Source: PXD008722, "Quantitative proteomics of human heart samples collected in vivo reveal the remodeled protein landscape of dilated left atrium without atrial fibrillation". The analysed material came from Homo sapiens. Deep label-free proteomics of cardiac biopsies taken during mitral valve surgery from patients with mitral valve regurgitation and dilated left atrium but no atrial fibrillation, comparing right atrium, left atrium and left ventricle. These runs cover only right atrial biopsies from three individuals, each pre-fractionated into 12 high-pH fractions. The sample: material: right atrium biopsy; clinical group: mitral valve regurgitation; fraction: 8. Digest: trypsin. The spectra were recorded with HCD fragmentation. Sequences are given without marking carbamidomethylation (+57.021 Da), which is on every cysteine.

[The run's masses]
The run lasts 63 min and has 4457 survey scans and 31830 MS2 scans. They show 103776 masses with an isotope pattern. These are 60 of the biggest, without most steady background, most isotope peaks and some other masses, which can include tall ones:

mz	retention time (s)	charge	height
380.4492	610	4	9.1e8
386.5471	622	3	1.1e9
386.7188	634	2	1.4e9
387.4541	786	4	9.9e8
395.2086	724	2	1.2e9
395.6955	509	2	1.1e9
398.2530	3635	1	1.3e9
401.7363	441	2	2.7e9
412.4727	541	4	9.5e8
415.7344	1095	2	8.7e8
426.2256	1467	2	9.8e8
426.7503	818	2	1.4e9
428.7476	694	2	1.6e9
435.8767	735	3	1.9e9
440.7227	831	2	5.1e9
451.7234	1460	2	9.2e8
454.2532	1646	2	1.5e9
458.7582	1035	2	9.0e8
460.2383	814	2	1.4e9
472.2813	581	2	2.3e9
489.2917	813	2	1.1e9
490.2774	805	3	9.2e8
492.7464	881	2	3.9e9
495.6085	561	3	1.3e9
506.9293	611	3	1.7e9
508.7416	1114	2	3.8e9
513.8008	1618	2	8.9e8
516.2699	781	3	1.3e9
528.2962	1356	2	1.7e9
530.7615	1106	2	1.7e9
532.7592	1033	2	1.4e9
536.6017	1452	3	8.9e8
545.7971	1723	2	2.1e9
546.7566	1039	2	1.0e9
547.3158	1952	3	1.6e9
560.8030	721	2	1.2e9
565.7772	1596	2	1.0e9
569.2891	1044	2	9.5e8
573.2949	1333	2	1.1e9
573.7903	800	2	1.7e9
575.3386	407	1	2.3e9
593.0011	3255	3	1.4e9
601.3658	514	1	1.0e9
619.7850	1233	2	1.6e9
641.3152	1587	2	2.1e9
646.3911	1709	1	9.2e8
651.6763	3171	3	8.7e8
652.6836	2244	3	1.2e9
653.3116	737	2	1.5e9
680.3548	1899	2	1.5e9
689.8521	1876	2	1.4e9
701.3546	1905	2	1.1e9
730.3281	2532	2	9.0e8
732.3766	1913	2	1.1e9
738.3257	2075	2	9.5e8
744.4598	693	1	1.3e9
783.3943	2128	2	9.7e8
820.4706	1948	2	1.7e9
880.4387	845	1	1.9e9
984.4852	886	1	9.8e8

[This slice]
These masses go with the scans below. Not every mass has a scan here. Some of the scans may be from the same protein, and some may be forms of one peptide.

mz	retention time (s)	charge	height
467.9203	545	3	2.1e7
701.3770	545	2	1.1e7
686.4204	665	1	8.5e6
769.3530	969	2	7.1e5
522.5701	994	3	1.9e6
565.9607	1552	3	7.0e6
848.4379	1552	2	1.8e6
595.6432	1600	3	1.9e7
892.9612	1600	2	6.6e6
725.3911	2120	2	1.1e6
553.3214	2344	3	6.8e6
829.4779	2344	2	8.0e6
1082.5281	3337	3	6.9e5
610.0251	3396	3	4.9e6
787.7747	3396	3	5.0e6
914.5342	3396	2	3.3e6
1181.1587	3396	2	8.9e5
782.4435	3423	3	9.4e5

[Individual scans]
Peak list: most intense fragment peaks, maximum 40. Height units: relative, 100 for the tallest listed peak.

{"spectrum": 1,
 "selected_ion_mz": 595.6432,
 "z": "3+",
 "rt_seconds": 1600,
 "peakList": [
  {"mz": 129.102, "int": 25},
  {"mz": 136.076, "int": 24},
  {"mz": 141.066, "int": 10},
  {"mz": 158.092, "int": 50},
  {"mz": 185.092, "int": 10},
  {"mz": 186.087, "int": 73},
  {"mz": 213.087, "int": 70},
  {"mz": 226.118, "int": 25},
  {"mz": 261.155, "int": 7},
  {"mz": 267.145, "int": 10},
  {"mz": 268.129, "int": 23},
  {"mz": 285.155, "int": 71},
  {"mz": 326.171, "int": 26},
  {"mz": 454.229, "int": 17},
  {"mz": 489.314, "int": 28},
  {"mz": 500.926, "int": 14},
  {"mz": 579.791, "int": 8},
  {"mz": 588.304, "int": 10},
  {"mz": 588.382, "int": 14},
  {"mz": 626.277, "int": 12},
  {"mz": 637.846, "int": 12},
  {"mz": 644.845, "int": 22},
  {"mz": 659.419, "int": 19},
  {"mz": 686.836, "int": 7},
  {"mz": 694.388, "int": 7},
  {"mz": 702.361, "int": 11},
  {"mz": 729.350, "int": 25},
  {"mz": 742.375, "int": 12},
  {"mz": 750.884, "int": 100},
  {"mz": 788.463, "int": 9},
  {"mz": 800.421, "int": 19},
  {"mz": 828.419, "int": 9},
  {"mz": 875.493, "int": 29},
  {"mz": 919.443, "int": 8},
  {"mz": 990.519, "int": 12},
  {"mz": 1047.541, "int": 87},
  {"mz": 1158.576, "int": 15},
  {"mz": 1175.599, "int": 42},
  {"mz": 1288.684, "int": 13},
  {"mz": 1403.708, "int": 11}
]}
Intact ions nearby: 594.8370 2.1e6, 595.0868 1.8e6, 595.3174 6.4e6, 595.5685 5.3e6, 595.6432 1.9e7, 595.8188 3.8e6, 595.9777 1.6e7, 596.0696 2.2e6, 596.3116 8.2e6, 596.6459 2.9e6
Identified fragments: {"489.314": "y4", "588.382": "y5", "659.419": "y6", "788.463": "y7", "875.493": "y8", "990.519": "y9", "1047.541": "y10", "1175.599": "y11", "588.304": "y11(2+)", "1288.684": "y12", "644.845": "y12(2+)", "1403.708": "y13", "702.361": "y13(2+)", "750.884": "y14(2+)", "500.926": "y14(3+)", "800.421": "y15(2+)", "186.087": "b2", "285.155": "b3", "129.102": "y1-18", "1158.576": "y11-17", "579.791": "y11-17(2+)", "742.375": "y14-17(2+)", "267.145": "b3-18", "268.129": "b3-17", "158.092": "a2", "185.092": "int. PD-28", "213.087": "int. PD", "326.171": "int. PDI", "454.229": "int. PDIQ", "626.277": "int. PDIQGD"}
Putative IDs: {"NAVPDIQGDSEAVSVRK": "high, 99%"}

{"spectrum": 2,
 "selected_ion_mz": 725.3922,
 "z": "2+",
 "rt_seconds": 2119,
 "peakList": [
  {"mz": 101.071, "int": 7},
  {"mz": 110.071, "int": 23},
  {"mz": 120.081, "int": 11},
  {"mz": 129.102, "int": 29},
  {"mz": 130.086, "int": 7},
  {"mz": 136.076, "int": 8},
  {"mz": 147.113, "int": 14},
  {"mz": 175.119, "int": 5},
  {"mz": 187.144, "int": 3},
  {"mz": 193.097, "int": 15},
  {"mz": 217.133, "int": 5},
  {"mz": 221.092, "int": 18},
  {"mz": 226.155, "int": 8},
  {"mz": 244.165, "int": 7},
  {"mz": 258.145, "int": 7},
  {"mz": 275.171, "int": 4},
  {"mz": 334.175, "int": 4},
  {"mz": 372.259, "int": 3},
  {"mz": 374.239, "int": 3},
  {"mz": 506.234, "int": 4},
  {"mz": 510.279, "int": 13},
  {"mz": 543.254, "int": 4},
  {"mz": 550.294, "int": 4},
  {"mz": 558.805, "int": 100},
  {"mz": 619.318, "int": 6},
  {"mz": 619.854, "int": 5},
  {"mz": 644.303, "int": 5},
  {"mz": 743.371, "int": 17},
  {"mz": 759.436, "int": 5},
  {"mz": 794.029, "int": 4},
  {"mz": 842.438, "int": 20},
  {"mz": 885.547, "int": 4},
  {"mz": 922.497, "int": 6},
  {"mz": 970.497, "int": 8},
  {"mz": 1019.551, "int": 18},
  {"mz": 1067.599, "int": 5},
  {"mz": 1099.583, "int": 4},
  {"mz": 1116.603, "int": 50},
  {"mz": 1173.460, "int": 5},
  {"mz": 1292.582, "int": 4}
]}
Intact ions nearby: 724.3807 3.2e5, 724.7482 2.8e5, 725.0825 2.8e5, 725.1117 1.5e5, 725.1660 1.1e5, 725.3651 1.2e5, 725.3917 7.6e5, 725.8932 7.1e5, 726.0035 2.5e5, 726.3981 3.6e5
Identified fragments: {"147.113": "y1", "275.171": "y2", "374.239": "y3", "759.436": "y7", "922.497": "y8", "1019.551": "y9", "510.279": "y9(2+)", "1116.603": "y10", "558.805": "y10(2+)", "221.092": "b2", "334.175": "b3", "129.102": "y1-18", "130.086": "y1-17", "258.145": "y2-17", "1099.583": "y10-17", "550.294": "y10-17(2+)", "193.097": "a2", "543.254": "int. PPYNA", "644.303": "int. PPYNAT", "101.071": "imm(Q)", "136.076": "imm(Y)"}
Putative IDs: {"GYIPPYNATVVQK": "high, 99%"}

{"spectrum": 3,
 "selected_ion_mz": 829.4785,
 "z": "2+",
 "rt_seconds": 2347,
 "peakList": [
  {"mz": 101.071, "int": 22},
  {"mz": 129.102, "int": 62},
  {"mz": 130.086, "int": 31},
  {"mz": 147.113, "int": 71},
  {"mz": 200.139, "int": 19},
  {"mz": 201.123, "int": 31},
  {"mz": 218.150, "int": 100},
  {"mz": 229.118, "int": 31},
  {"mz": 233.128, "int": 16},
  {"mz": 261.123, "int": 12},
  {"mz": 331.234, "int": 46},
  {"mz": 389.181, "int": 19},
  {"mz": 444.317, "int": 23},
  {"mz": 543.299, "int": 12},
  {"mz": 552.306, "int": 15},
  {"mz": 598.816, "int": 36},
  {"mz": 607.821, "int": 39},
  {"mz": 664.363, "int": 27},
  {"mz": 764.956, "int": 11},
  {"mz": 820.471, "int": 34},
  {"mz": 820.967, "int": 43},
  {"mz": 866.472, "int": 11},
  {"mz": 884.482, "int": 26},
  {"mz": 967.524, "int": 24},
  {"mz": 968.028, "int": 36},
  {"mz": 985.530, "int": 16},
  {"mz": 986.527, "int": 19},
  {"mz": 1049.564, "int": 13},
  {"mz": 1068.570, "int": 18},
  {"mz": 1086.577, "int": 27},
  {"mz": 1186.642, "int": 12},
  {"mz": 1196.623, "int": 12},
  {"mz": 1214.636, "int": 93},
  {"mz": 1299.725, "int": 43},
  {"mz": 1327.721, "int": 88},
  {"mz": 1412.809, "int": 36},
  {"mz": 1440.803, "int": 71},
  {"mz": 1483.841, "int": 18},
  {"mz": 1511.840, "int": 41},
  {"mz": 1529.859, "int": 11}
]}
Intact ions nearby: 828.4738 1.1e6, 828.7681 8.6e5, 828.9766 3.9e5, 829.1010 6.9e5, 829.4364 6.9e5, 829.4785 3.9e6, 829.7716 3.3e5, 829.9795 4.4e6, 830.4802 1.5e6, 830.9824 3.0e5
Identified fragments: {"147.113": "y1", "218.150": "y2", "331.234": "y3", "444.317": "y4", "764.956": "y14(2+)", "229.118": "b2", "884.482": "b8", "985.530": "b9", "1086.577": "b10", "1214.636": "b11", "607.821": "b11(2+)", "1327.721": "b12", "664.363": "b12(2+)", "1440.803": "b13", "1511.840": "b14", "129.102": "y1-18", "130.086": "y1-17", "200.139": "y2-18", "1299.725": "y12-17", "1412.809": "y13-17", "866.472": "b8-18", "967.524": "b9-18", "1068.570": "b10-18", "1196.623": "b11-18", "598.816": "b11-18(2+)", "201.123": "a2", "1186.642": "a11", "1483.841": "a14", "820.471": "precursor-18(2+)", "820.967": "precursor-17(2+)", "101.071": "imm(Q)"}
Putative IDs: {"EVIGSRLETTQLLAK": "high, 99%"}

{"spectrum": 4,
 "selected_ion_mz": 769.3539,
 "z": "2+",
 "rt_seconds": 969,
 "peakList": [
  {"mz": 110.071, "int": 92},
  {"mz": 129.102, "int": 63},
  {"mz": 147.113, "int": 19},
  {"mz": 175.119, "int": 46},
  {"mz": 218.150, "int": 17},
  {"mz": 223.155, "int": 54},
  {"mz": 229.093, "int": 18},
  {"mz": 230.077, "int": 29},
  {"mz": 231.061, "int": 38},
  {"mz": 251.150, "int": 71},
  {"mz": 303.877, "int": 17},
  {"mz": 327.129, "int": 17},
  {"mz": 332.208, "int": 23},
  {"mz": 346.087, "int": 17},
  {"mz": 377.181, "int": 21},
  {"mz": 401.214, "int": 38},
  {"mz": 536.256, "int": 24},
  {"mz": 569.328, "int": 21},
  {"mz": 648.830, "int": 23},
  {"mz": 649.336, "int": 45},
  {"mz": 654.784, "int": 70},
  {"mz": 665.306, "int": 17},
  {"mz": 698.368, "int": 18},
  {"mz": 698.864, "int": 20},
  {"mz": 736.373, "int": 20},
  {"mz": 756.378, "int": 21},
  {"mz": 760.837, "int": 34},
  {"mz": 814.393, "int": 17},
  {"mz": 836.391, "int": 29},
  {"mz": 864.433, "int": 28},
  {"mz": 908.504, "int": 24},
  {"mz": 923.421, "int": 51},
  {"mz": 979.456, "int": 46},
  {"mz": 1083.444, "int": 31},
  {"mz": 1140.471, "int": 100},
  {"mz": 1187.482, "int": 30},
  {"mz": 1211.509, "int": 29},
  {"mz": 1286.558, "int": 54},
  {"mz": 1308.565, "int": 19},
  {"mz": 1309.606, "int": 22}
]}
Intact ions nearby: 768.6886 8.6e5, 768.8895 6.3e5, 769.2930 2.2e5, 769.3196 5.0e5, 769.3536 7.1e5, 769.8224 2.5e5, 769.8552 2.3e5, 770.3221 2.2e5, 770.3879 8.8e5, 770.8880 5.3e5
Identified fragments: {"175.119": "y1", "536.256": "y4", "649.336": "y5", "736.373": "y6", "864.433": "y7", "979.456": "y8", "1309.606": "y11", "229.093": "b2", "760.837": "precursor-17(2+)"}
Putative IDs: {"NNSDKDQSLGNW[+3.9949]R": "fairly high, 85%"}

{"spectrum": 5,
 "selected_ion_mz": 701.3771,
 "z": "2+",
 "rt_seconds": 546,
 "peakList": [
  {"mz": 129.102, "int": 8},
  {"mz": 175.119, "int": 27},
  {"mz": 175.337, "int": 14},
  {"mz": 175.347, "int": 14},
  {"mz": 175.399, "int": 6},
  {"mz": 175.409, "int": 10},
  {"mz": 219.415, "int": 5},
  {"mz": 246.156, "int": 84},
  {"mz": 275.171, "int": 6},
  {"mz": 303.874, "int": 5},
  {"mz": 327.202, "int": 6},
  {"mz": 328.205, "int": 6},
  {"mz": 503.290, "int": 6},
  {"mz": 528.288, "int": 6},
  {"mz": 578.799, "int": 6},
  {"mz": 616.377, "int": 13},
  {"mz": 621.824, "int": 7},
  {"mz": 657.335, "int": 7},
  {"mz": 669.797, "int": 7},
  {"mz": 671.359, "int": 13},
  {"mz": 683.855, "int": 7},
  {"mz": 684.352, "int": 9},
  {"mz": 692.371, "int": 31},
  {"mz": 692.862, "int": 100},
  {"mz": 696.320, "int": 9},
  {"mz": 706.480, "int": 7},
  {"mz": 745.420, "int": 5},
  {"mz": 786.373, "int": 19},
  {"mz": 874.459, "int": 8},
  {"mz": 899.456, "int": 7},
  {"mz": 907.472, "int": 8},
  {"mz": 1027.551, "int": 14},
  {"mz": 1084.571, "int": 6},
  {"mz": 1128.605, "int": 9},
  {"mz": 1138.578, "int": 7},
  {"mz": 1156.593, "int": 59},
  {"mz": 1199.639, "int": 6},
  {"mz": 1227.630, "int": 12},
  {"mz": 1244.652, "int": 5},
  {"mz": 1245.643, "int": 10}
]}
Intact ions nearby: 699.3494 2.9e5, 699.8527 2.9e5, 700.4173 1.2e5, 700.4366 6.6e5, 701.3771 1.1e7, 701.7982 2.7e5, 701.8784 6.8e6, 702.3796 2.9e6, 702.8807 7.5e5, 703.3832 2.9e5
Identified fragments: {"175.119": "y1", "246.156": "y2", "503.290": "y4", "616.377": "y5", "745.420": "y6", "874.459": "y7", "528.288": "b6", "657.335": "b7", "786.373": "b8", "899.456": "b9", "1027.551": "b10", "1156.593": "b11", "578.799": "b11(2+)", "1227.630": "b12", "1084.571": "y9-17", "621.824": "y11-17(2+)", "1138.578": "b11-18", "1128.605": "a11", "1199.639": "a12", "692.371": "precursor-18(2+)", "692.862": "precursor-17(2+)"}
Putative IDs: {"AASAAREELKEAR": "high, 99%"}

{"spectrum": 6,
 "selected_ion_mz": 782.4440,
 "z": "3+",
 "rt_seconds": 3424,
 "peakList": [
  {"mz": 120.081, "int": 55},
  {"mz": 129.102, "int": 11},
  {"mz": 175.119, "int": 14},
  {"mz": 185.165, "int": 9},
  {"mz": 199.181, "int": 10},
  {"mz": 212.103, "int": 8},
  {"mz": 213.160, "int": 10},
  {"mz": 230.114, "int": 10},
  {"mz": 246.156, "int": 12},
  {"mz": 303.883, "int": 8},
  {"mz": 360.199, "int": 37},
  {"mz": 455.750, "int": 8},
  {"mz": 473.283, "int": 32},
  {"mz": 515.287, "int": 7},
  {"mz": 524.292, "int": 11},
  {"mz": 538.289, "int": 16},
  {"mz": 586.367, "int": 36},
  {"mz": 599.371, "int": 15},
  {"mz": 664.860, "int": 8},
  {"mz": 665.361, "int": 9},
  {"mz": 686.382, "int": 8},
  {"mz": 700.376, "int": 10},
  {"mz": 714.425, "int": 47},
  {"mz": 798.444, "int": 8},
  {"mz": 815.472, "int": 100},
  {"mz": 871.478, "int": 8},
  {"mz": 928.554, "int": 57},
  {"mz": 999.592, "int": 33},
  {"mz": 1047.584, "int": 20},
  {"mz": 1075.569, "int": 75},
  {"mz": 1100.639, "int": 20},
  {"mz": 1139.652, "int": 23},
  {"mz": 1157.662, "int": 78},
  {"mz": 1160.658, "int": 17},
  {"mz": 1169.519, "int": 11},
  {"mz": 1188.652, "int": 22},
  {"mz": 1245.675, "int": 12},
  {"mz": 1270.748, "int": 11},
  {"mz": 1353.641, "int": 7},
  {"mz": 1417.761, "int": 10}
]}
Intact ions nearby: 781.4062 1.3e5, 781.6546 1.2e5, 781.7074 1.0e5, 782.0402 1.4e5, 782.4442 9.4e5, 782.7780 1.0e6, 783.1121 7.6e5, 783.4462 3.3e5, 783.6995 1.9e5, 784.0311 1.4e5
Identified fragments: {"175.119": "y1", "246.156": "y2", "360.199": "y3", "473.283": "y4", "586.367": "y5", "714.425": "y6", "815.472": "y7", "928.554": "y8", "999.592": "y9", "1100.639": "y10", "1157.662": "y11", "1270.748": "y12", "599.371": "b5", "871.478": "b9", "1075.569": "b11", "538.289": "b11(2+)", "1188.652": "b12", "1245.675": "b13", "1417.761": "b15", "798.444": "y7-17", "1139.652": "y11-18", "455.750": "b10-18(2+)", "664.860": "b14-18(2+)", "700.376": "b15-18(2+)", "1160.658": "a12", "185.165": "int. VL-28", "212.103": "int. TQ-18", "213.160": "int. VL", "230.114": "int. TQ", "120.081": "imm(F)", "665.361": "b14-18(2+) isotope"}
Putative IDs: {"MRVLVGGGTGFIGTALTQLLNAR": "high, 99%"}

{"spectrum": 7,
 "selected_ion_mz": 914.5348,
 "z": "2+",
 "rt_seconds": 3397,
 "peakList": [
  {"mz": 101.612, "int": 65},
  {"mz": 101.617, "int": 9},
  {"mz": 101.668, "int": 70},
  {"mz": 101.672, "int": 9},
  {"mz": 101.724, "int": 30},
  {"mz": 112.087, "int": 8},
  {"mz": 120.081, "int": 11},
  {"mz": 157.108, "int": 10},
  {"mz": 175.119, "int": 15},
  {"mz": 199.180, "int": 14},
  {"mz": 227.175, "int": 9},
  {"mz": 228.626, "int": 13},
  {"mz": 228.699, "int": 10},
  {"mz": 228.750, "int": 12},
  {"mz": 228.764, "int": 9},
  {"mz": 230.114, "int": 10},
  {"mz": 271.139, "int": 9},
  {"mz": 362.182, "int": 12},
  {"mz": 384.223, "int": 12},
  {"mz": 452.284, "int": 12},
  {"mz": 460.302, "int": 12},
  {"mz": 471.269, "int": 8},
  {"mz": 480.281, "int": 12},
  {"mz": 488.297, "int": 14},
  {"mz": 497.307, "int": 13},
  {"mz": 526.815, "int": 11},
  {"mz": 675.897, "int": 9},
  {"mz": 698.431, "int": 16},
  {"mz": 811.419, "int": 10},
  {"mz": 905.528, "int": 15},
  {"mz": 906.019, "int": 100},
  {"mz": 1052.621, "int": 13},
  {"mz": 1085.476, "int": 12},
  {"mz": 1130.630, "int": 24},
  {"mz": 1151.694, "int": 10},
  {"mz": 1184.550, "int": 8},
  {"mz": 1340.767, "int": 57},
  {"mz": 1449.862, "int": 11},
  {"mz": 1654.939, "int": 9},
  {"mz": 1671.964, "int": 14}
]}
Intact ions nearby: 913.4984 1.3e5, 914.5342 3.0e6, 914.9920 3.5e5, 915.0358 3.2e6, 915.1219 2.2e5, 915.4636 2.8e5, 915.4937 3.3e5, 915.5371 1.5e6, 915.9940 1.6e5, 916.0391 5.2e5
Identified fragments: {"175.119": "y1", "1130.630": "y11", "1340.767": "y13", "1671.964": "y16", "488.297": "b4", "698.431": "b6", "1052.621": "b10", "526.815": "b10(2+)", "1151.694": "b11", "675.897": "b13(2+)", "1449.862": "b14", "157.108": "y1-18", "362.182": "y3-17", "1654.939": "y16-17", "471.269": "b4-17", "460.302": "a4", "905.528": "precursor-18(2+)", "906.019": "precursor-17(2+)", "112.087": "imm(R-17)", "120.081": "imm(F)"}
Putative IDs: {"RAFIPLPSAVVQAVFGR": "high, 99%"}

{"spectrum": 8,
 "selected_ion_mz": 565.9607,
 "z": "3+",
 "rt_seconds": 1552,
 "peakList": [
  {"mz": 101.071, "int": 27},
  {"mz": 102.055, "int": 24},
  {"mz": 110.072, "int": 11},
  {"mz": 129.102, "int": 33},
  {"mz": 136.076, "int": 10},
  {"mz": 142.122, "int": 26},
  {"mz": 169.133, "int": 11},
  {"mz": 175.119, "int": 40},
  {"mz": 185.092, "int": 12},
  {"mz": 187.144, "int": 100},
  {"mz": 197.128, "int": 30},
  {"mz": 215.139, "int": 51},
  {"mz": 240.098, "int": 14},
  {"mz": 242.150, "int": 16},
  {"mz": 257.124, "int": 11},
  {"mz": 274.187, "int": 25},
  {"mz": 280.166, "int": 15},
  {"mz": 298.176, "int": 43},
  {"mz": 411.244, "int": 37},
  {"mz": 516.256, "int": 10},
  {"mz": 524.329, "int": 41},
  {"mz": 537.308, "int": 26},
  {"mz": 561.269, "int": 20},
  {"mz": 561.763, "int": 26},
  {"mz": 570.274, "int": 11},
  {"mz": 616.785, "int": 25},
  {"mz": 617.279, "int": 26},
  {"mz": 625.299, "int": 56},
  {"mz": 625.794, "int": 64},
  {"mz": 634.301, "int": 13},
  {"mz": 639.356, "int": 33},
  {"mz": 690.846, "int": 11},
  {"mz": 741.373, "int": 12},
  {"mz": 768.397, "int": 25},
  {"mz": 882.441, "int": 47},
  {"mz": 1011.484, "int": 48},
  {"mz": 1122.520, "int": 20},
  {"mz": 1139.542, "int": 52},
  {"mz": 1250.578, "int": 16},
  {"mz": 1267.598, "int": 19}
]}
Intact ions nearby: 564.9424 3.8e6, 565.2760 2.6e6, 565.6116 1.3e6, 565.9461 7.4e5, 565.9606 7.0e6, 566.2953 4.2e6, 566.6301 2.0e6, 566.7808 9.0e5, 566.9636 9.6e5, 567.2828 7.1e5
Identified fragments: {"175.119": "y1", "274.187": "y2", "411.244": "y3", "524.329": "y4", "639.356": "y5", "768.397": "y6", "882.441": "y7", "1011.484": "y8", "1139.542": "y9", "570.274": "y9(2+)", "1267.598": "y10", "634.301": "y10(2+)", "690.846": "y11(2+)", "741.373": "y12(2+)", "215.139": "b2", "1122.520": "y9-17", "561.269": "y9-18(2+)", "561.763": "y9-17(2+)", "1250.578": "y10-17", "625.299": "y10-18(2+)", "625.794": "y10-17(2+)", "197.128": "b2-18", "298.176": "b3-18", "187.144": "a2", "242.150": "int. LQ", "257.124": "int. QQ", "101.071": "imm(Q)", "102.055": "imm(E)", "110.072": "imm(H)"}
Putative IDs: {"ITTLQQENEDLHVR": "high, 99%"}

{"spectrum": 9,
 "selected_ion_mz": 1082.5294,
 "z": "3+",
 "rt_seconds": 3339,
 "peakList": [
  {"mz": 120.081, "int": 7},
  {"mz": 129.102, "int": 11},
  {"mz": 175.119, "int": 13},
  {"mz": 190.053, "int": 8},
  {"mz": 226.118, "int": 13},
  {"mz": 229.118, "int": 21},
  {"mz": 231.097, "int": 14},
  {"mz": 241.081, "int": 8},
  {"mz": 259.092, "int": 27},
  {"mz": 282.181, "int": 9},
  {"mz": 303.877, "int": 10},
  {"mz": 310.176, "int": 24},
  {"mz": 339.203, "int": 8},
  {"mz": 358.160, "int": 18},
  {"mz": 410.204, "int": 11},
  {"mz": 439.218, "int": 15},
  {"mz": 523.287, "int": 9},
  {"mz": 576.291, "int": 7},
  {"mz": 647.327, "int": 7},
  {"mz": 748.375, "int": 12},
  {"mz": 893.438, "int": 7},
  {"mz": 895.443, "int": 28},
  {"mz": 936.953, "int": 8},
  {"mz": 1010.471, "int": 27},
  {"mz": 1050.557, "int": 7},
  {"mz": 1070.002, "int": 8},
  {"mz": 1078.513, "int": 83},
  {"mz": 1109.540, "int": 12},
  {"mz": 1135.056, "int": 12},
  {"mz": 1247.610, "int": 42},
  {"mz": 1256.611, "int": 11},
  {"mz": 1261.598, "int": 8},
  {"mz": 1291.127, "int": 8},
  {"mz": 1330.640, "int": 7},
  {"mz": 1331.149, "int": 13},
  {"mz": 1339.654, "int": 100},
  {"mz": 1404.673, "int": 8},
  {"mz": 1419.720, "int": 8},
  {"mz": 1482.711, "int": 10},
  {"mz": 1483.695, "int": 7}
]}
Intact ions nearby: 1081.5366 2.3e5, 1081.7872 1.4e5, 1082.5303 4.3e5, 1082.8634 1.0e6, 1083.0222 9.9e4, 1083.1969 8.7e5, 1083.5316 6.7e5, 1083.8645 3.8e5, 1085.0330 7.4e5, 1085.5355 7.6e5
Identified fragments: {"175.119": "y1", "576.291": "y4", "647.327": "y5", "748.375": "y6", "895.443": "y7", "1010.471": "y8", "1109.540": "y9", "1256.611": "y10", "1482.711": "y12", "936.953": "y15(2+)", "1078.513": "y18(2+)", "1135.056": "y19(2+)", "1247.610": "y21(2+)", "1291.127": "y22(2+)", "1339.654": "y23(2+)", "310.176": "b3", "439.218": "b4", "1070.002": "y18-17(2+)", "1330.640": "y23-18(2+)", "1331.149": "y23-17(2+)", "282.181": "a3", "226.118": "int. PQ", "229.118": "int. VE", "231.097": "int. EE-28", "241.081": "int. EE-18", "259.092": "int. EE", "339.203": "int. PQL", "358.160": "int. VEE", "410.204": "int. PSPQ", "523.287": "int. PSPQL", "120.081": "imm(F)"}
Putative IDs: {"[-17.0265]-QVVEEPSPQLPADRFSPEFVDFTAQCLR": "high, 99%"}

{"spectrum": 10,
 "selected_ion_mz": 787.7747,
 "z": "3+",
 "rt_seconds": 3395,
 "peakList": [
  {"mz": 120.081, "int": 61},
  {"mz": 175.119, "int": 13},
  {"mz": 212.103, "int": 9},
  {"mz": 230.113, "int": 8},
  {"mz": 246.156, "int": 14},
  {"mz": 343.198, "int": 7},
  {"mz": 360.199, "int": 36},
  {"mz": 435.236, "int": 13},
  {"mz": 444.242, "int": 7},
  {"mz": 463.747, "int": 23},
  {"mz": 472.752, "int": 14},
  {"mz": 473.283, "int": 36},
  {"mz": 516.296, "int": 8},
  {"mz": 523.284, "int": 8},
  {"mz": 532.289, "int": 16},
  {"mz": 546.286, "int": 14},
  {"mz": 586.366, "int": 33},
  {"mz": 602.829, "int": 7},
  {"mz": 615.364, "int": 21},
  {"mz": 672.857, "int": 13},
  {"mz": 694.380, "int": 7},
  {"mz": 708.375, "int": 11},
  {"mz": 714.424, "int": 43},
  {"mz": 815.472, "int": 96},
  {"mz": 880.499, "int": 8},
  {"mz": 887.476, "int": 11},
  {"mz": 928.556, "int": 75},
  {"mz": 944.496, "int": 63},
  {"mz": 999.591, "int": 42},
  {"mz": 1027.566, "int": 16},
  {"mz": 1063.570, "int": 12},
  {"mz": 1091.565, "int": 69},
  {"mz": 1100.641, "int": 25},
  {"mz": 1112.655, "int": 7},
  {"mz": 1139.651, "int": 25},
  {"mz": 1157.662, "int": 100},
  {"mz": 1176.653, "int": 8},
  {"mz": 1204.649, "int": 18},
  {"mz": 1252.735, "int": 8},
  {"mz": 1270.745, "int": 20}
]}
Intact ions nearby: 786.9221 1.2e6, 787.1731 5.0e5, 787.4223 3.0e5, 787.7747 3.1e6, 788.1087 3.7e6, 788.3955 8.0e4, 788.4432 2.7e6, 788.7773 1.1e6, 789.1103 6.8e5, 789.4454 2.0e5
Relative to scan 6, the neutral mass is about 15.99 Da heavier. Recurring here: that scan's y5, y6, y7, y8, y9, y10, y11 and y12. Moved by the same mass, divided by the ion's charge: that scan's b5 to 615.364, b9 to 887.476, b11 to 1091.565, b11(2+) to 546.286, b12 to 1204.649.
Identified fragments: {"175.119": "y1", "246.156": "y2", "360.199": "y3", "473.283": "y4", "586.366": "y5", "714.424": "y6", "815.472": "y7", "928.556": "y8", "999.591": "y9", "1100.641": "y10", "1157.662": "y11", "1270.745": "y12", "516.296": "b4", "615.364": "b5", "887.476": "b9", "444.242": "b9(2+)", "944.496": "b10", "472.752": "b10(2+)", "1091.565": "b11", "546.286": "b11(2+)", "1204.649": "b12", "602.829": "b12(2+)", "1139.651": "y11-18", "1252.735": "y12-18", "435.236": "b9-18(2+)", "880.499": "b10-64", "463.747": "b10-18(2+)", "1027.566": "b11-64", "672.857": "b14-18(2+)", "708.375": "b15-18(2+)", "1063.570": "a11", "1176.653": "a12", "212.103": "int. TQ-18", "230.113": "int. TQ", "343.198": "int. LTQ", "120.081": "imm(F)"}
Putative IDs: {"M[+15.9949]RVLVGGGTGFIGTALTQLLNAR": "high, 99%"}

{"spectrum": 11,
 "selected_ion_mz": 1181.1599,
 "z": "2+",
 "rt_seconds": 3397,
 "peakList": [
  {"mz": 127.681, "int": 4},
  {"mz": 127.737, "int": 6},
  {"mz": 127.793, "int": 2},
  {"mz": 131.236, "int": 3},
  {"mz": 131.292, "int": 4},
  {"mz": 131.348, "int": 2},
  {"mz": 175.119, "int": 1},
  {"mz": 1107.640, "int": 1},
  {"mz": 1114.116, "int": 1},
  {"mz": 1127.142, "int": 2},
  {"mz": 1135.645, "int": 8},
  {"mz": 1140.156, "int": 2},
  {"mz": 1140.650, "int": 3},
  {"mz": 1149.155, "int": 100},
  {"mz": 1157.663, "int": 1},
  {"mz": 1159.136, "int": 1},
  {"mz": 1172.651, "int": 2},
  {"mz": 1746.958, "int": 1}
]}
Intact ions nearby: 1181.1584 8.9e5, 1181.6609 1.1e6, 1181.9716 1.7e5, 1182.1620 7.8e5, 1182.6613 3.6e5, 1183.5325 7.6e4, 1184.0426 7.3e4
Identified fragments: {"175.119": "y1", "1157.663": "y11", "1746.958": "y18", "1107.640": "y22(2+)", "1140.650": "y11-17", "1149.155": "precursor-64(2+)", "1172.651": "precursor-17(2+)"}
Putative IDs: {"M[+15.9949]RVLVGGGTGFIGTALTQLLNAR": "low, 60%"}

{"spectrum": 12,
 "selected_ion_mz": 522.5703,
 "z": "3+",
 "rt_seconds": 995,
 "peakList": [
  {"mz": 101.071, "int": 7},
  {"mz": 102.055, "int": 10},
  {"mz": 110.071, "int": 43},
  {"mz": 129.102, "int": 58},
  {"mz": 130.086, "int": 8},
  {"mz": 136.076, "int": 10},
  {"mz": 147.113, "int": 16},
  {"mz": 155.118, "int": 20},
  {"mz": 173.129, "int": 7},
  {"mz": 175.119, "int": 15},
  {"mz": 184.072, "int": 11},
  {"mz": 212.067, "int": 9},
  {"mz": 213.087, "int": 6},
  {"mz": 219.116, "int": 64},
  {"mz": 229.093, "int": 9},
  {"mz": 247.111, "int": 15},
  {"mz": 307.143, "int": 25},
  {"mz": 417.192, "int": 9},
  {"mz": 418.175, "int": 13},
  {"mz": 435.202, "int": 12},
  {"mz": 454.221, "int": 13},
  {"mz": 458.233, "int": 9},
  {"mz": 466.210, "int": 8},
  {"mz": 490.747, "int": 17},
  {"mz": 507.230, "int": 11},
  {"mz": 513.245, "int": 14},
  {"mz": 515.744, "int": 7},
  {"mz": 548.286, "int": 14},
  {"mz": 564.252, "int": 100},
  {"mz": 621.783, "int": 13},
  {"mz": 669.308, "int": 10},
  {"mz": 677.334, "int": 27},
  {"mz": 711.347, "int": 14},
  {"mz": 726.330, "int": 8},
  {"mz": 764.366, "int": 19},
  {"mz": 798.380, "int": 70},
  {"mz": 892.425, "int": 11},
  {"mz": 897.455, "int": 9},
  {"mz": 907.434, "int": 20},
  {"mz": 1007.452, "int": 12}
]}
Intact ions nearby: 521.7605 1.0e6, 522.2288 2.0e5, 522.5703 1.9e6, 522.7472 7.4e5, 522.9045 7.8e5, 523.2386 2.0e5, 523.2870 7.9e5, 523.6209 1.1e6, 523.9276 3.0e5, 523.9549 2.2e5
Relative to scan 4, this peptide measures about 28.00 Da heavier. The peaks in common include that scan's b2 and y1. Moved by the same mass: scan 4's y4 to 564.252, y5 to 677.334, y6 to 764.366, y7 to 892.425, y8 to 1007.452.
Identified fragments: {"175.119": "y1", "507.230": "y3", "564.252": "y4", "677.334": "y5", "764.366": "y6", "892.425": "y7", "1007.452": "y8", "669.308": "y11(2+)", "726.330": "y12(2+)", "229.093": "b2", "212.067": "b2-17", "101.071": "imm(Q)"}
Putative IDs: {"NNSDKDQSLGNW[+31.9898]R": "fairly high, 90%"}

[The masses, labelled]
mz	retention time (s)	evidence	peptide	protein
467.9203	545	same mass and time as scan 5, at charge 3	AASAAREELKEAR	LMNB2
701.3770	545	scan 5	AASAAREELKEAR	LMNB2
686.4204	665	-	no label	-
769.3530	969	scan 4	NNSDKDQSLGNW[+3.9949]R	LMNB2
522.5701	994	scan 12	NNSDKDQSLGNW[+31.9898]R	LMNB2
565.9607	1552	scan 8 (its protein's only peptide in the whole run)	ITTLQQENEDLHVR	CCDC69 (rests on one peptide)
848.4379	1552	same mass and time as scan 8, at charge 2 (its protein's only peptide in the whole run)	ITTLQQENEDLHVR	CCDC69 (rests on one peptide)
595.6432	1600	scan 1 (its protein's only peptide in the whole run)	NAVPDIQGDSEAVSVRK	PKIG (rests on one peptide)
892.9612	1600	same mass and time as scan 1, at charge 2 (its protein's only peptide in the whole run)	NAVPDIQGDSEAVSVRK	PKIG (rests on one peptide)
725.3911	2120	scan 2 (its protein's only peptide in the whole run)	GYIPPYNATVVQK	QRSL1 (rests on one peptide)
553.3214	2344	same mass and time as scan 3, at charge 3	EVIGSRLETTQLLAK	SDR39U1
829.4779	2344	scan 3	EVIGSRLETTQLLAK	SDR39U1
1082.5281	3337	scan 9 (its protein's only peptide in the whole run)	[-17.0265]-QVVEEPSPQLPADRFSPEFVDFTAQCLR	MAP2K3 (rests on one peptide)
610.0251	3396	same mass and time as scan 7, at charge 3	RAFIPLPSAVVQAVFGR	SDR39U1
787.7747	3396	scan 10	M[+15.9949]RVLVGGGTGFIGTALTQLLNAR	SDR39U1
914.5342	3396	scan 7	RAFIPLPSAVVQAVFGR	SDR39U1
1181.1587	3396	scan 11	M[+15.9949]RVLVGGGTGFIGTALTQLLNAR (uncertain)	SDR39U1, if the peptide is right
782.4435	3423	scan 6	MRVLVGGGTGFIGTALTQLLNAR	SDR39U1

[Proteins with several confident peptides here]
- Scans 3, 6, 7 and 10: 3 peptides of Epimerase family protein SDR39U1 (SDR39U1, Q9NRG7). These scans cover residues 1-23, 77-91 and 239-255 of its 293 residues. Scan 11 may belong here too.
- Scans 4, 5 and 12: 2 peptides of Lamin-B2 (LMNB2, Q03252). These scans cover residues 299-311 and 490-502 of its 620 residues.